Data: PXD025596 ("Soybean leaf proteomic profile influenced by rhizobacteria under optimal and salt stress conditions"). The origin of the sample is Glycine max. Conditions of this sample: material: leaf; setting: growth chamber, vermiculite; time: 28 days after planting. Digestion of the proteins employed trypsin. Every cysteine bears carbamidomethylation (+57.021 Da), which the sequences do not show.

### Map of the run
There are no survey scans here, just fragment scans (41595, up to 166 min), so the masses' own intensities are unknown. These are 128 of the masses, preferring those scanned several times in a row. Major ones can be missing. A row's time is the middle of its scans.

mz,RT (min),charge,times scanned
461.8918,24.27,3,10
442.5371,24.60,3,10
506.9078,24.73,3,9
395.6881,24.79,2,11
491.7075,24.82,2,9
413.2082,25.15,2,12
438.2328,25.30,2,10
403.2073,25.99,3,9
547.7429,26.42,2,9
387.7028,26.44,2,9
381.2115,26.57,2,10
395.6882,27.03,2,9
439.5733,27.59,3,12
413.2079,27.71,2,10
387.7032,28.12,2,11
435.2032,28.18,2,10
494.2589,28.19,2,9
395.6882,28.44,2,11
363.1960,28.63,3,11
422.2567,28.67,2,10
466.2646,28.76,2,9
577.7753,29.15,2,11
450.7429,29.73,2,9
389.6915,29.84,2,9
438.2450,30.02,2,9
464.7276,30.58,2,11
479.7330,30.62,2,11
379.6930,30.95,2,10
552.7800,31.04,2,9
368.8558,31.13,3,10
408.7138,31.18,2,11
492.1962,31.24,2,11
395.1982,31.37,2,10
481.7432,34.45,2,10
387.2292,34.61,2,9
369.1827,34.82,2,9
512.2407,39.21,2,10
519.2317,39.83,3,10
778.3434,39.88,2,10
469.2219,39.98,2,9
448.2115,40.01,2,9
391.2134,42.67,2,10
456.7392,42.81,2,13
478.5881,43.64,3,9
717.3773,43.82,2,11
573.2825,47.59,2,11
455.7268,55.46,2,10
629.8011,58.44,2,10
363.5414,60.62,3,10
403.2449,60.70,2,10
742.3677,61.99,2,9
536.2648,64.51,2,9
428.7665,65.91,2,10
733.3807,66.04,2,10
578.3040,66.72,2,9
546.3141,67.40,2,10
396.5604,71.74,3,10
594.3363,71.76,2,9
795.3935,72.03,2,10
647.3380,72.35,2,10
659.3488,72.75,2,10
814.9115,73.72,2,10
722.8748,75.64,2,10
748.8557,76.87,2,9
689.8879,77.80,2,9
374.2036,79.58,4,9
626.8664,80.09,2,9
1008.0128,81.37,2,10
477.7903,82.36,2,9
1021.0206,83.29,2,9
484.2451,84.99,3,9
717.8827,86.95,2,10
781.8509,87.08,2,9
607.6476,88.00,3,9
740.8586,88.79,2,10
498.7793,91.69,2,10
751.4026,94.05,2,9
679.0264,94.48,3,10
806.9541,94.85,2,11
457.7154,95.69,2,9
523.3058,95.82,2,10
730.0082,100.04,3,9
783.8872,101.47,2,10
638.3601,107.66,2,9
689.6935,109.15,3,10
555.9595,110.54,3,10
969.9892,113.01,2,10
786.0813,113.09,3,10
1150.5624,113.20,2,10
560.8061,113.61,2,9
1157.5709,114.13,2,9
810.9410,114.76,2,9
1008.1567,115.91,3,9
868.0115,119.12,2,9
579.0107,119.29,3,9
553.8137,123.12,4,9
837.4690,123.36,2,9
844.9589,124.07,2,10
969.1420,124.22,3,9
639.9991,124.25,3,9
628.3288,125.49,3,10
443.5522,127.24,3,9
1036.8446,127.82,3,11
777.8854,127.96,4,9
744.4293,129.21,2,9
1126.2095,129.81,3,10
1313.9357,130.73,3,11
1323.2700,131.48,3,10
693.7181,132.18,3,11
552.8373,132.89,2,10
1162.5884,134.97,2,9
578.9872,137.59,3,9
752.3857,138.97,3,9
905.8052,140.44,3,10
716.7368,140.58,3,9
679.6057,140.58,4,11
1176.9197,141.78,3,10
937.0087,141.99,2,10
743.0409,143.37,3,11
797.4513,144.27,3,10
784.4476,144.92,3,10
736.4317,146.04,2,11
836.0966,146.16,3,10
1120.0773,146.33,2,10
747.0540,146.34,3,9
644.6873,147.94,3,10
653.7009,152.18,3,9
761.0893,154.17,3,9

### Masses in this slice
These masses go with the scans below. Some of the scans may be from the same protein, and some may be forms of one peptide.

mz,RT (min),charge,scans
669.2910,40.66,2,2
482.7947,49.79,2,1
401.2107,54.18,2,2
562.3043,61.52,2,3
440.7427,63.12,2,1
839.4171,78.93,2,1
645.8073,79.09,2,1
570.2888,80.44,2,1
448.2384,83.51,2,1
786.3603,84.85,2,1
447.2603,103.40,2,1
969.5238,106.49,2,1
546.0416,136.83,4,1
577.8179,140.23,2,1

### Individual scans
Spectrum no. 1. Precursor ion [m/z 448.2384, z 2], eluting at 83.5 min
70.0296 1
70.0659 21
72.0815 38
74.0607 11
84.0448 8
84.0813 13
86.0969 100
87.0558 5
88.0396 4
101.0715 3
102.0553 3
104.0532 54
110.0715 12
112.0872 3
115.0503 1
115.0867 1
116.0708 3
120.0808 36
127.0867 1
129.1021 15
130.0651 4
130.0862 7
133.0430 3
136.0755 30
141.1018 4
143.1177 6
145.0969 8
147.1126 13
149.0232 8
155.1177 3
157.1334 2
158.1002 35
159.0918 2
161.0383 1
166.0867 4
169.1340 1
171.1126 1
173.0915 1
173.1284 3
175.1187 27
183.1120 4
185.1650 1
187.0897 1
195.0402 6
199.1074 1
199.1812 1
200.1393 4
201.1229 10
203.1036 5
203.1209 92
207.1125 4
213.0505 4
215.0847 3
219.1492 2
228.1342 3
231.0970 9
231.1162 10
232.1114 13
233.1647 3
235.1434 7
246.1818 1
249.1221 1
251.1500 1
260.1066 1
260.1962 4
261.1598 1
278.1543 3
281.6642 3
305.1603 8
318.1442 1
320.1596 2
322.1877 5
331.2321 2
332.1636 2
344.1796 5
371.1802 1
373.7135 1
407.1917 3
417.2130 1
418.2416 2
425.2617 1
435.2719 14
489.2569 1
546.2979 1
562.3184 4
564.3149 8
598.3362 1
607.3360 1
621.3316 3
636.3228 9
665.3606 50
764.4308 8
Call: MVTELFR
Probability: 0.99
Peak identities:
y1+: 175.1187
y2+: 322.1877
y3+: 435.2719
y4+: 564.3149
y5+: 665.3606
y6+: 764.4308
b2+: 231.1162
b3+: 332.1636
y2-NH3+: 305.1603
y3-NH3+: 418.2416
y6-H2O++: 373.7135
a2+: 203.1209
VT-CO internal: 173.1284
VT-H2O internal: 183.1120
VT internal: 201.1229
TE-CO internal: 203.1036
TE internal: 231.0970
LF-CO internal: 233.1647
LF internal: 261.1598
TEL internal: 344.1796
immonium V: 72.0815
immonium T: 74.0607
immonium E-H2O: 84.0448
immonium L/I: 86.0969
immonium E: 102.0553
immonium M: 104.0532
immonium R-NH3: 112.0872
immonium F: 120.0808

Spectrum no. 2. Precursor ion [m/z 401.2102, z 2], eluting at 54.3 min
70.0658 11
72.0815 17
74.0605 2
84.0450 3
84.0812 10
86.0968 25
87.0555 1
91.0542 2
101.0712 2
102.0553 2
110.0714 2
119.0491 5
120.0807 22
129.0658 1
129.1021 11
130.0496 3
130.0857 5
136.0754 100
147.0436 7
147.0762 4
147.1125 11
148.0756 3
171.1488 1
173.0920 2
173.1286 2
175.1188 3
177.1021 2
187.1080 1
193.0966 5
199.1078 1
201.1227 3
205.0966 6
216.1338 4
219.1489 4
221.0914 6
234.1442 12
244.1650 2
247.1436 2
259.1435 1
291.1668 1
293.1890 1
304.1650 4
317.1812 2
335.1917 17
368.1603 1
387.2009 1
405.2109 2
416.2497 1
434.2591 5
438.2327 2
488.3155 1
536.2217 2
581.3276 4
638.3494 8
Call: YGFVTSK
Probability: 0.99
Peak identities:
y1+: 147.1125
y2+: 234.1442
y3+: 335.1917
y4+: 434.2591
y5+: 581.3276
y5++: 291.1668
y6+: 638.3494
b2+: 221.0914
b3+: 368.1603
y1-H2O+: 129.1021
y1-NH3+: 130.0857
y2-H2O+: 216.1338
y3-H2O+: 317.1812
y4-H2O+: 416.2497
a2+: 193.0966
VT-CO internal: 173.1286
GF-CO internal: 177.1021
VT internal: 201.1227
GF internal: 205.0966
FV-CO internal: 219.1489
FV internal: 247.1436
GFV internal: 304.1650
GFVT internal: 405.2109
immonium V: 72.0815
immonium T: 74.0605
immonium K-NH3: 84.0812
immonium F: 120.0807
immonium Y: 136.0754

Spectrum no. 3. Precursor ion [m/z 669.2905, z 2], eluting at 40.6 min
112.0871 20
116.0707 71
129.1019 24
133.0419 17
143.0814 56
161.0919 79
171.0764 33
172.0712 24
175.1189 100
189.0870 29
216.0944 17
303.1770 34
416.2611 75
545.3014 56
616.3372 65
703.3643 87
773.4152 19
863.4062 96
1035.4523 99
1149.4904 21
Call: STNGDCSAELQR
Probability: 0.99
Peak identities:
y1+: 175.1189
y2+: 303.1770
y3+: 416.2611
y4+: 545.3014
y5+: 616.3372
y6+: 703.3643
y7+: 863.4062
y9+: 1035.4523
y10+: 1149.4904
b2+: 189.0870
b2-H2O+: 171.0764
a2+: 161.0919
NG internal: 172.0712
immonium R-NH3: 112.0871
immonium C(cam): 133.0419

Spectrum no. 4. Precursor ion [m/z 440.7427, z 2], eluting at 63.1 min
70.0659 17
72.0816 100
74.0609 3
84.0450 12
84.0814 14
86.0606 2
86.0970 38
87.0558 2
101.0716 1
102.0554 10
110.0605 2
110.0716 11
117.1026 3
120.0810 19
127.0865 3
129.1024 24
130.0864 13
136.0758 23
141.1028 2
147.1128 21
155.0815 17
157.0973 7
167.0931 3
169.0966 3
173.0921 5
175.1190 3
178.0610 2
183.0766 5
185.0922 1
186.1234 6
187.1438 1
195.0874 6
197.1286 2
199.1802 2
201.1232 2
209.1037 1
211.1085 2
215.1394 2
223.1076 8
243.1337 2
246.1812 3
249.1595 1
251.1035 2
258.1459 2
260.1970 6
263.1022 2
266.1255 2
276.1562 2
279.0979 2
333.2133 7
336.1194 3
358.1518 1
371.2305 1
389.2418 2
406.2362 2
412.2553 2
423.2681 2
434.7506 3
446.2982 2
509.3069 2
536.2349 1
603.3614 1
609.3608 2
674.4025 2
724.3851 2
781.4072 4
Call: VGDYLSVK
Probability: 0.99
Peak identities:
y1+: 147.1128
y2+: 246.1812
y3+: 333.2133
y4+: 446.2982
y5+: 609.3608
y6+: 724.3851
y7+: 781.4072
b2+: 157.0973
y1-NH3+: 130.0864
y4-NH3++: 215.1394
a2+: 129.1024
LS internal: 201.1232
DY-CO internal: 251.1035
DY internal: 279.0979
GDY internal: 336.1194
immonium V: 72.0816
immonium K-NH3: 84.0814
immonium L/I: 86.0970
immonium Y: 136.0758

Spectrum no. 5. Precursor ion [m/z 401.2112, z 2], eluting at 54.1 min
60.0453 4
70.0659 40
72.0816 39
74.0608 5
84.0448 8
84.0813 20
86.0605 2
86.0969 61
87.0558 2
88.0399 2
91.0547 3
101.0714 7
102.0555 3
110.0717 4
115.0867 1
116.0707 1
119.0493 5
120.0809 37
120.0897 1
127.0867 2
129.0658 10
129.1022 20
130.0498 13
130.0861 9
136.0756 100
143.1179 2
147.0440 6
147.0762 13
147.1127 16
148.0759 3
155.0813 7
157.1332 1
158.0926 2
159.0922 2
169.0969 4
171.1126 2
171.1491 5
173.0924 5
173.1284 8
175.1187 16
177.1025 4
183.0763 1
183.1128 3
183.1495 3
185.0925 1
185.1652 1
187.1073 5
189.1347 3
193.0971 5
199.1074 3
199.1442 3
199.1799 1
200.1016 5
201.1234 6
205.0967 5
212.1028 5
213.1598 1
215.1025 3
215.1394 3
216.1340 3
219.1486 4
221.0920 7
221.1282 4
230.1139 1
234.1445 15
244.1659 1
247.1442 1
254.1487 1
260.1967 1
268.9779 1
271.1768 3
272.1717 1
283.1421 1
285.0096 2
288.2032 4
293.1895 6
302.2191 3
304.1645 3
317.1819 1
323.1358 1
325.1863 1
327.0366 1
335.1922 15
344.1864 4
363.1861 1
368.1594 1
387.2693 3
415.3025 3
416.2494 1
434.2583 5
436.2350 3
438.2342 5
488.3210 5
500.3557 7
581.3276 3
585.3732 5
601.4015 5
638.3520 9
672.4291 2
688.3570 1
Same precursor as scan 2 and at about the same time. Shared peaks include that scan's b2+, b3+, y1+, y2+, y3+, y4+, y5+ and y6+.
Call: YGFVTSK
Probability: 0.99
Peak identities:
y1+: 147.1127
y2+: 234.1445
y3+: 335.1922
y4+: 434.2583
y5+: 581.3276
y6+: 638.3520
b2+: 221.0920
b3+: 368.1594
y1-H2O+: 129.1022
y1-NH3+: 130.0861
y2-H2O+: 216.1340
y3-H2O+: 317.1819
y4-H2O+: 416.2494
a2+: 193.0971
GFV internal: 304.1645
immonium S: 60.0453
immonium V: 72.0816
immonium T: 74.0608
immonium K-NH3: 84.0813
immonium F: 120.0809
immonium Y: 136.0756

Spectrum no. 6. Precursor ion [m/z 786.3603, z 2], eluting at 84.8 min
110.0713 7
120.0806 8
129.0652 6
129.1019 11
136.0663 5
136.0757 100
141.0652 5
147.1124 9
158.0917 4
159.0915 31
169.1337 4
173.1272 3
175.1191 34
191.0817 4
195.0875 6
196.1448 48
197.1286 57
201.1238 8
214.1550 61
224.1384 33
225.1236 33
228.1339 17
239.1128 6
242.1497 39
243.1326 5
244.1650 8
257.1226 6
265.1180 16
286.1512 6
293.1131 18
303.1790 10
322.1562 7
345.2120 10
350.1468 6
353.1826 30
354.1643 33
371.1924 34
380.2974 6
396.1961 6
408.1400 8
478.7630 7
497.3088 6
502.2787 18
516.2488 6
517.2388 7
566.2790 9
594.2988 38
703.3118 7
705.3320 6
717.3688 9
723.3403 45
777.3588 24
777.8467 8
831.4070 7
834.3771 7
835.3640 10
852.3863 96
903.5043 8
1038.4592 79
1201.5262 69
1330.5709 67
Call: QLEYWEEYQQR
Probability: 0.99
Peak identities:
y1+: 175.1191
y2+: 303.1790
y4+: 594.2988
y5+: 723.3403
y6+: 852.3863
y7+: 1038.4592
y8+: 1201.5262
y9+: 1330.5709
b2+: 242.1497
b3+: 371.1924
y1-NH3+: 158.0917
y2-NH3+: 286.1512
y5-H2O+: 705.3320
y6-H2O+: 834.3771
y6-NH3+: 835.3640
b2-H2O+: 224.1384
b2-NH3+: 225.1236
b3-H2O+: 353.1826
b3-NH3+: 354.1643
b4-H2O+: 516.2488
b5-NH3+: 703.3118
a2+: 214.1550
precursor-H2O++: 777.3588
precursor-NH3++: 777.8467
LE internal: 243.1326
QQ internal: 257.1226
EY-CO internal: 265.1180
EY internal: 293.1131
YW-CO internal: 322.1562
YW internal: 350.1468
immonium Y: 136.0757
immonium W: 159.0915

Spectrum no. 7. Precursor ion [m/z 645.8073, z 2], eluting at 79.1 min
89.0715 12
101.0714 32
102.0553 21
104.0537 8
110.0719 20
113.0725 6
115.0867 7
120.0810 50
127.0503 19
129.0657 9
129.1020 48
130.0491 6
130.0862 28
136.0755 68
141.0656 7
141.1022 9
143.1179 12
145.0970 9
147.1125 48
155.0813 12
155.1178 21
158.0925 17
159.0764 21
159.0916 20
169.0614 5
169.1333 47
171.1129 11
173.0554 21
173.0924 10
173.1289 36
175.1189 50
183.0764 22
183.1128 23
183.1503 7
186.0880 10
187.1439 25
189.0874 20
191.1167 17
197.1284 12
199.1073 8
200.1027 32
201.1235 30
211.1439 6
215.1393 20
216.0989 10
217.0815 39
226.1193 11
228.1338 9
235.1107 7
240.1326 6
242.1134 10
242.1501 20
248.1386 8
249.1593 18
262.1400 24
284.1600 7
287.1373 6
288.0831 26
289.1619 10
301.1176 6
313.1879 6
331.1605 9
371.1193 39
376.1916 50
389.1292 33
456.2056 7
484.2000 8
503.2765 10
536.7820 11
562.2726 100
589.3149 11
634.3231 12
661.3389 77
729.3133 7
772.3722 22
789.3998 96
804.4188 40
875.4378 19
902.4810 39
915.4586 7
Call: GDDTLQVWSNR
Probability: 0.99
Peak identities:
y1+: 175.1189
y2+: 289.1619
y3+: 376.1916
y4+: 562.2726
y5+: 661.3389
y6+: 789.3998
y7+: 902.4810
b2+: 173.0554
b3+: 288.0831
b4+: 389.1292
y1-NH3+: 158.0925
y6-NH3+: 772.3722
b4-H2O+: 371.1193
b5-H2O+: 484.2000
immonium Q: 101.0714
immonium W: 159.0916

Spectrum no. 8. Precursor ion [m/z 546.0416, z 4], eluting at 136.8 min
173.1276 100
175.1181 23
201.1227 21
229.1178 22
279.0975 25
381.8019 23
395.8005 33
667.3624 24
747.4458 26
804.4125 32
Call: SIYDSPILDLLFHGAQVHR
Probability: 0.60
Peak identities:
y1+: 175.1181
y6+: 667.3624
y7+: 804.4125
b2+: 201.1227
a2+: 173.1276
LD internal: 229.1178
YD internal: 279.0975

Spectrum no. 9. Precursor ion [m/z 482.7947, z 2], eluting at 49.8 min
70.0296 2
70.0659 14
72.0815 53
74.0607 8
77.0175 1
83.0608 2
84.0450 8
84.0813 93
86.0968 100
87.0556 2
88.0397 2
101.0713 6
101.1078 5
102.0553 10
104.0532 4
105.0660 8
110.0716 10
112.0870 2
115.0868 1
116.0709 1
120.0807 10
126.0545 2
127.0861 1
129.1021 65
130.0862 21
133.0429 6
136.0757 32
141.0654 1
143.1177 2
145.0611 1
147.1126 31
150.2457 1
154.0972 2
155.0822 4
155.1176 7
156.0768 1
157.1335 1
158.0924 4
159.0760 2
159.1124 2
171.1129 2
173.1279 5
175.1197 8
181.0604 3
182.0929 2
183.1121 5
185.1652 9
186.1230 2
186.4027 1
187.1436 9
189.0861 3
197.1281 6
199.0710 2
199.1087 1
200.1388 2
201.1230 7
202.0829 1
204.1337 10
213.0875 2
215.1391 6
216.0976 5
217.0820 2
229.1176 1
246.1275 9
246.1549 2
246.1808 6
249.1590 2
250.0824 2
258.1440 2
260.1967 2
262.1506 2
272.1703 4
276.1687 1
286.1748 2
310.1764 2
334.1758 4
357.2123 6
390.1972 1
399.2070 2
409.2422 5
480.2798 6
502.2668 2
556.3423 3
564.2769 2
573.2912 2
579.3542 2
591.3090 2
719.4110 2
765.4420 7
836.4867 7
Call: KASVVAYVK
Probability: 0.99
Peak identities:
y1+: 147.1126
y2+: 246.1808
y3+: 409.2422
y4+: 480.2798
y5+: 579.3542
y7+: 765.4420
y8+: 836.4867
b2+: 200.1388
b6+: 556.3423
b7+: 719.4110
y1-H2O+: 129.1021
y1-NH3+: 130.0862
b2-NH3+: 183.1121
a1+: 101.1078
ASV internal: 258.1440
SVV internal: 286.1748
VAY internal: 334.1758
ASVV internal: 357.2123
immonium V: 72.0815
immonium K-NH3: 84.0813
immonium Y: 136.0757

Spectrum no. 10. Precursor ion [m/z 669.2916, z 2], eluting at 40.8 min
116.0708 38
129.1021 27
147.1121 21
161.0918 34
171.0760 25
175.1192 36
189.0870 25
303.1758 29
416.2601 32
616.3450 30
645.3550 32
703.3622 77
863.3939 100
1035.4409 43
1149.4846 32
Same precursor as scan 3 and at about the same time. The peaks in common include scan 3's y1+, y2+, y3+, y5+, y6+, y7+, y9+ and y10+.
Call: STNGDCSAELQR
Probability: 0.99
Peak identities:
y1+: 175.1192
y2+: 303.1758
y3+: 416.2601
y5+: 616.3450
y6+: 703.3622
y7+: 863.3939
y9+: 1035.4409
y10+: 1149.4846
b2+: 189.0870
b2-H2O+: 171.0760
a2+: 161.0918

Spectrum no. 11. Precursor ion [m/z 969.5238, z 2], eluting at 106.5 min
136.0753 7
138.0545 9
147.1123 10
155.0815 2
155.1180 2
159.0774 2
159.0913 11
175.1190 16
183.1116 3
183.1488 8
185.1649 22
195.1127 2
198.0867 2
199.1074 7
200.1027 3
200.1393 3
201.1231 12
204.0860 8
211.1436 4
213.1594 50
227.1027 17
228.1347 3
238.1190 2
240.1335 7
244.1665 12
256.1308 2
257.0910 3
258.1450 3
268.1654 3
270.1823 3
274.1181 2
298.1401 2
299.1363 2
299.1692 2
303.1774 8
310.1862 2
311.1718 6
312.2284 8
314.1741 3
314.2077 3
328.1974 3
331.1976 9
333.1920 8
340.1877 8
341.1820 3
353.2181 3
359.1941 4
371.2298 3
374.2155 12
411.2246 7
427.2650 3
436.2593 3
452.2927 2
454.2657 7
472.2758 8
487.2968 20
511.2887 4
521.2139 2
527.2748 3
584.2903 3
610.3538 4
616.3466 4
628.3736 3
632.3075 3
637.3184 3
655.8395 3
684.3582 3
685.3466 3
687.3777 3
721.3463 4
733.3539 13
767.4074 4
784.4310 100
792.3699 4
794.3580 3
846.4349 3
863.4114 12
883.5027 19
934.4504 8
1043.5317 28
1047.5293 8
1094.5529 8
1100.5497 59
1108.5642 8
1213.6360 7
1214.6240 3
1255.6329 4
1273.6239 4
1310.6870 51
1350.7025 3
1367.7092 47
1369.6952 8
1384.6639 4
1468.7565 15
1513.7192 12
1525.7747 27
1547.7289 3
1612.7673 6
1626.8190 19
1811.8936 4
Call: VLVTGTGPLGCVPAELAQR
Probability: 0.99
Peak identities:
y1+: 175.1190
y2+: 303.1774
y3+: 374.2155
y4+: 487.2968
y5+: 616.3466
y6+: 687.3777
y7+: 784.4310
y8+: 883.5027
y9+: 1043.5317
y10+: 1100.5497
y11+: 1213.6360
y12+: 1310.6870
y13+: 1367.7092
y13++: 684.3582
y14+: 1468.7565
y15+: 1525.7747
y16+: 1626.8190
b2+: 213.1594
b3+: 312.2284
y7-NH3+: 767.4074
b7-H2O+: 610.3538
a2+: 185.1649
GP internal: 155.0815
TG internal: 159.0774
VT-H2O internal: 183.1116
PL-CO internal: 183.1488
AQ internal: 200.1027
VT internal: 201.1231
PL internal: 211.1436
TGP-H2O internal: 238.1190
VTG-H2O internal: 240.1335
TGP internal: 256.1308
VTG internal: 258.1450
GPL internal: 268.1654
PAE internal: 298.1401
LVT internal: 314.2077
VTGT internal: 359.1941
LVTG internal: 371.2298
PAEL internal: 411.2246
Apparently also in the isolation window: KAQVEEFYVITWDSPK, charge 2, m/z 970.49; its peaks: y1+ 147.1123, b2+ 200.1393, y2+ 244.1665, b3+ 328.1974, y3+ 331.1976, b4+ 427.2650, y5+ 632.3075, b6+ 685.3466, y6+ 733.3539, y7+ 846.4349, b9+ 1094.5529, y9+ 1108.5642, y10+ 1255.6329, y12+ 1513.7192, y15+ 1811.8936

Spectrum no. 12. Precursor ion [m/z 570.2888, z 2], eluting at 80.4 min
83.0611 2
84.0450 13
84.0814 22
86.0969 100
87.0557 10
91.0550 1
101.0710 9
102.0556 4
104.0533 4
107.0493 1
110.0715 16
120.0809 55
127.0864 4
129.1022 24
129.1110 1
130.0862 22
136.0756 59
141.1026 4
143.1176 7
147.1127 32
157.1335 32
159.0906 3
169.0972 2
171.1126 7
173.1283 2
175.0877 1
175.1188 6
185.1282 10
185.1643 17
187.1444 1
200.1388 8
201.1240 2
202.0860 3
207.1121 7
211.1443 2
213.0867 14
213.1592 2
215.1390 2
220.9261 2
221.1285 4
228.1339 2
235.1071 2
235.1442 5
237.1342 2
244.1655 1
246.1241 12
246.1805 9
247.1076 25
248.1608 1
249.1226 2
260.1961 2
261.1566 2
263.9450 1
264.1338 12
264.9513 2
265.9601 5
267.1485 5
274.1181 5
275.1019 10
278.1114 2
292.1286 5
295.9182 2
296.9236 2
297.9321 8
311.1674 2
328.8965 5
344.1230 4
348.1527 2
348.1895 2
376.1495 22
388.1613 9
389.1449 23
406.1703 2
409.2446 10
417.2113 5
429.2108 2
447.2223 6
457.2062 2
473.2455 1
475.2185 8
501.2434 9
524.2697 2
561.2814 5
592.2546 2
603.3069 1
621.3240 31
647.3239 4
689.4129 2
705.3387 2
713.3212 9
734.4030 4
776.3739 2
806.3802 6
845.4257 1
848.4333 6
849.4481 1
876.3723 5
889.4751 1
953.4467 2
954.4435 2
Call: QYNLPDYVK
Probability: 0.99
Peak identities:
y1+: 147.1127
y2+: 246.1805
y3+: 409.2446
y4+: 524.2697
y5+: 621.3240
y5++: 311.1674
y6+: 734.4030
b2+: 292.1286
b3+: 406.1703
y1-H2O+: 129.1022
y1-NH3+: 130.0862
y5-H2O+: 603.3069
b2-H2O+: 274.1181
b2-NH3+: 275.1019
b3-H2O+: 388.1613
b3-NH3+: 389.1449
b4-H2O+: 501.2434
b6-H2O+: 713.3212
a1+: 101.0710
a2+: 264.1338
precursor-H2O++: 561.2814
NL-CO internal: 200.1388
LP internal: 211.1443
PD internal: 213.0867
NL internal: 228.1339
YN internal: 278.1114
PDY internal: 376.1495
PDYV internal: 475.2185
immonium Q-NH3: 84.0450
immonium K-NH3: 84.0814
immonium L/I: 86.0969
immonium N: 87.0557
immonium Y: 136.0756

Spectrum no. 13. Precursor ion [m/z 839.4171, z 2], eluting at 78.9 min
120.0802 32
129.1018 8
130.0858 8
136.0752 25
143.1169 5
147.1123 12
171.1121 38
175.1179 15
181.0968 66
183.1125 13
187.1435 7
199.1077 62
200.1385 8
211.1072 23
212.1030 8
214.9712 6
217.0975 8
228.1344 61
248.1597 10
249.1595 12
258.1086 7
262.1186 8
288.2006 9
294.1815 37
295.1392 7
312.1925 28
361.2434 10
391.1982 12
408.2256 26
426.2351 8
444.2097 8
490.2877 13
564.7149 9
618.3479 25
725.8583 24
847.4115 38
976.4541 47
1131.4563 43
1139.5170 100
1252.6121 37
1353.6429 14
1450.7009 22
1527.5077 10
Call: LNPTIYENDQELTK
Probability: 0.99
Peak identities:
y1+: 147.1123
y2+: 248.1597
y3+: 361.2434
y4+: 490.2877
y5+: 618.3479
y7+: 847.4115
y8+: 976.4541
y9+: 1139.5170
y10+: 1252.6121
y11+: 1353.6429
y12+: 1450.7009
y12++: 725.8583
b2+: 228.1344
b4+: 426.2351
y1-H2O+: 129.1018
y1-NH3+: 130.0858
b2-NH3+: 211.1072
b4-H2O+: 408.2256
a2+: 200.1385
PT-CO internal: 171.1121
PT-H2O internal: 181.0968
PT internal: 199.1077
NP internal: 212.1030
QE internal: 258.1086
PTI-H2O internal: 294.1815
PTI internal: 312.1925
immonium Y: 136.0752

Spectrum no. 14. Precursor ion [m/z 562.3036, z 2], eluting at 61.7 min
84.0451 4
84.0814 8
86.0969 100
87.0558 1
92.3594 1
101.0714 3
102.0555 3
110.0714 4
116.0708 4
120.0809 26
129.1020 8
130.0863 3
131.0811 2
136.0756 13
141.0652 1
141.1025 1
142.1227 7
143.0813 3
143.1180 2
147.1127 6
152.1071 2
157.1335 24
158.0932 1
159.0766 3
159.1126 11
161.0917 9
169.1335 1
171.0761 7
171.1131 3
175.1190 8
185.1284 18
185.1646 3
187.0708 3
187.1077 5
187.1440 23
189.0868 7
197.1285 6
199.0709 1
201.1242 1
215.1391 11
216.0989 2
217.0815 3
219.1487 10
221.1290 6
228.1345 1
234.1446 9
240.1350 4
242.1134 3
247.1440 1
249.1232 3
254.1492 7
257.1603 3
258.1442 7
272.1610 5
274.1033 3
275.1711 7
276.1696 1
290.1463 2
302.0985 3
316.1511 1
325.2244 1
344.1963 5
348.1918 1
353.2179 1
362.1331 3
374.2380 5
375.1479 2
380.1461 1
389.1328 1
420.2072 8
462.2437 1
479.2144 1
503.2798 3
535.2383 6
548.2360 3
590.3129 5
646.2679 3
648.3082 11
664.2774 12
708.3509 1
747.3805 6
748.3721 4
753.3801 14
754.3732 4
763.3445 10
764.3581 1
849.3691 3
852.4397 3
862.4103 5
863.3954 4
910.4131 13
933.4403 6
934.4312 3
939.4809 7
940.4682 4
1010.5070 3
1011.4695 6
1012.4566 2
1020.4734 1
Call: LASVYSEVQK
Probability: 0.99
Peak identities:
y1+: 147.1127
y2+: 275.1711
y3+: 374.2380
y4+: 503.2798
y5+: 590.3129
y6+: 753.3801
y7+: 852.4397
y8+: 939.4809
y9+: 1010.5070
b2+: 185.1284
b3+: 272.1610
y1-H2O+: 129.1020
y1-NH3+: 130.0863
y2-H2O+: 257.1603
y2-NH3+: 258.1442
b3-H2O+: 254.1492
b4-H2O+: 353.2179
a2+: 157.1335
SEV internal: 316.1511
YSE-H2O internal: 362.1331
YSE internal: 380.1461
VYSE internal: 479.2144
immonium E-H2O: 84.0451
immonium K-NH3: 84.0814
immonium L/I: 86.0969
immonium Q: 101.0714
immonium E: 102.0555
immonium Y: 136.0756
Apparently also in the isolation window: ITFVEDGESK, charge 2, m/z 562.78; its peaks: b2+ 215.1391, y2+ 234.1446, y4+ 420.2072, y5+ 535.2383, y6+ 664.2774, y7+ 763.3445, y8+ 910.4131

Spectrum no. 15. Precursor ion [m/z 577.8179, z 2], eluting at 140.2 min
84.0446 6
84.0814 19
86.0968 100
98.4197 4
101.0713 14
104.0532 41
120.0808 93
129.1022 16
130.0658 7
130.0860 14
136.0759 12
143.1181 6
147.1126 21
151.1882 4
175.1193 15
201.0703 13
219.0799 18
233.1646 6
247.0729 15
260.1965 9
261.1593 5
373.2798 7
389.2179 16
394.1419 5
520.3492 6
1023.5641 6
Call: MDFLQFLLK
Probability: 0.99
Peak identities:
y1+: 147.1126
y2+: 260.1965
y3+: 373.2798
y4+: 520.3492
b2+: 247.0729
b3+: 394.1419
y1-H2O+: 129.1022
y1-NH3+: 130.0860
a2+: 219.0799
FL-CO internal: 233.1646
FL internal: 261.1593
FLQ internal: 389.2179
immonium Q-NH3: 84.0446
immonium K-NH3: 84.0814
immonium L/I: 86.0968
immonium Q: 101.0713
immonium M: 104.0532
immonium F: 120.0808

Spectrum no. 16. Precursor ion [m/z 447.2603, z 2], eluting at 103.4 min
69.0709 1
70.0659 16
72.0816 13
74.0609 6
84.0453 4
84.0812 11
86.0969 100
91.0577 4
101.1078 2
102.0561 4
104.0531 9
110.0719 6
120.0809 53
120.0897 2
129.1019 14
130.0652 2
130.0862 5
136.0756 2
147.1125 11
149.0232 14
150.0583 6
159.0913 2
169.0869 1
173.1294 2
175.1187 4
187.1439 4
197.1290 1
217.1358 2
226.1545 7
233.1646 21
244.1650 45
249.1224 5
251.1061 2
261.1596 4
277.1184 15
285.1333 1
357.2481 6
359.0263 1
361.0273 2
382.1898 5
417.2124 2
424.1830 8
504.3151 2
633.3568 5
Call: LFEFLPK
Probability: 0.98
Peak identities:
y1+: 147.1125
y2+: 244.1650
y3+: 357.2481
y4+: 504.3151
y5+: 633.3568
b2+: 261.1596
y1-H2O+: 129.1019
y1-NH3+: 130.0862
y2-H2O+: 226.1545
a2+: 233.1646
FE-CO internal: 249.1224
FE internal: 277.1184
FEF internal: 424.1830
immonium P: 70.0659
immonium E-H2O: 84.0453
immonium K-NH3: 84.0812
immonium L/I: 86.0969
immonium K: 101.1078
immonium E: 102.0561
immonium F: 120.0809

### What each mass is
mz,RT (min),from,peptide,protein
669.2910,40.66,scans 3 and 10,STNGDCSAELQR,Uncharacterized protein (C6TL20)
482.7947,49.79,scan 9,KASVVAYVK,Amine oxidase (K7LI85)
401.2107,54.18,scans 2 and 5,YGFVTSK,Uncharacterized protein (C6TL20)
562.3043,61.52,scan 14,LASVYSEVQK,a variant or close relative of PFP-BETA
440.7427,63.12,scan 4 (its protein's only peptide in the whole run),VGDYLSVK,NADH-cytochrome b5 reductase (A0A0R0KKK6) (rests on one peptide)
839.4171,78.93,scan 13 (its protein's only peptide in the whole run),LNPTIYENDQELTK,Acireductone dioxygenase (A0A0R0I5N9) (rests on one peptide)
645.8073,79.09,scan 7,GDDTLQVWSNR,Amine oxidase (K7LI85)
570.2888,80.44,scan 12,QYNLPDYVK,Uncharacterized protein (C6TL20)
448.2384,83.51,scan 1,MVTELFR,Chlororespiratory reduction 41 (I1M3I8)
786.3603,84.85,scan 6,QLEYWEEYQQR,Uncharacterized protein (C6TL20)
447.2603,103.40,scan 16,LFEFLPK,PFP-BETA
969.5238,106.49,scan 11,VLVTGTGPLGCVPAELAQR,Uncharacterized protein (C6TL20)
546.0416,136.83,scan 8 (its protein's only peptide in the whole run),SIYDSPILDLLFHGAQVHR (uncertain),"biotin synthase (I1LPC2), if the peptide is right (rests on one peptide)"
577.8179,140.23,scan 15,MDFLQFLLK,Uncharacterized protein (I1MUT7)

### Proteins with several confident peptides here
- Scans 2, 3, 5, 6, 10, 11 and 12: 5 peptides of Uncharacterized protein (C6TL20). These scans cover residues 130-140, 183-191, 212-242 and 286-292 of its 363 residues.
- Scans 7 and 9: 2 peptides of Amine oxidase (LOC100804651, K7LI85). These scans cover residues 136-144 and 655-665 of its 734 residues.
- Scans 14 and 16: 2 peptides of Pyrophosphate--fructose 6-phosphate 1-phosphotransferase subunit beta (PFP-BETA, K7MJC5) or of its close relatives.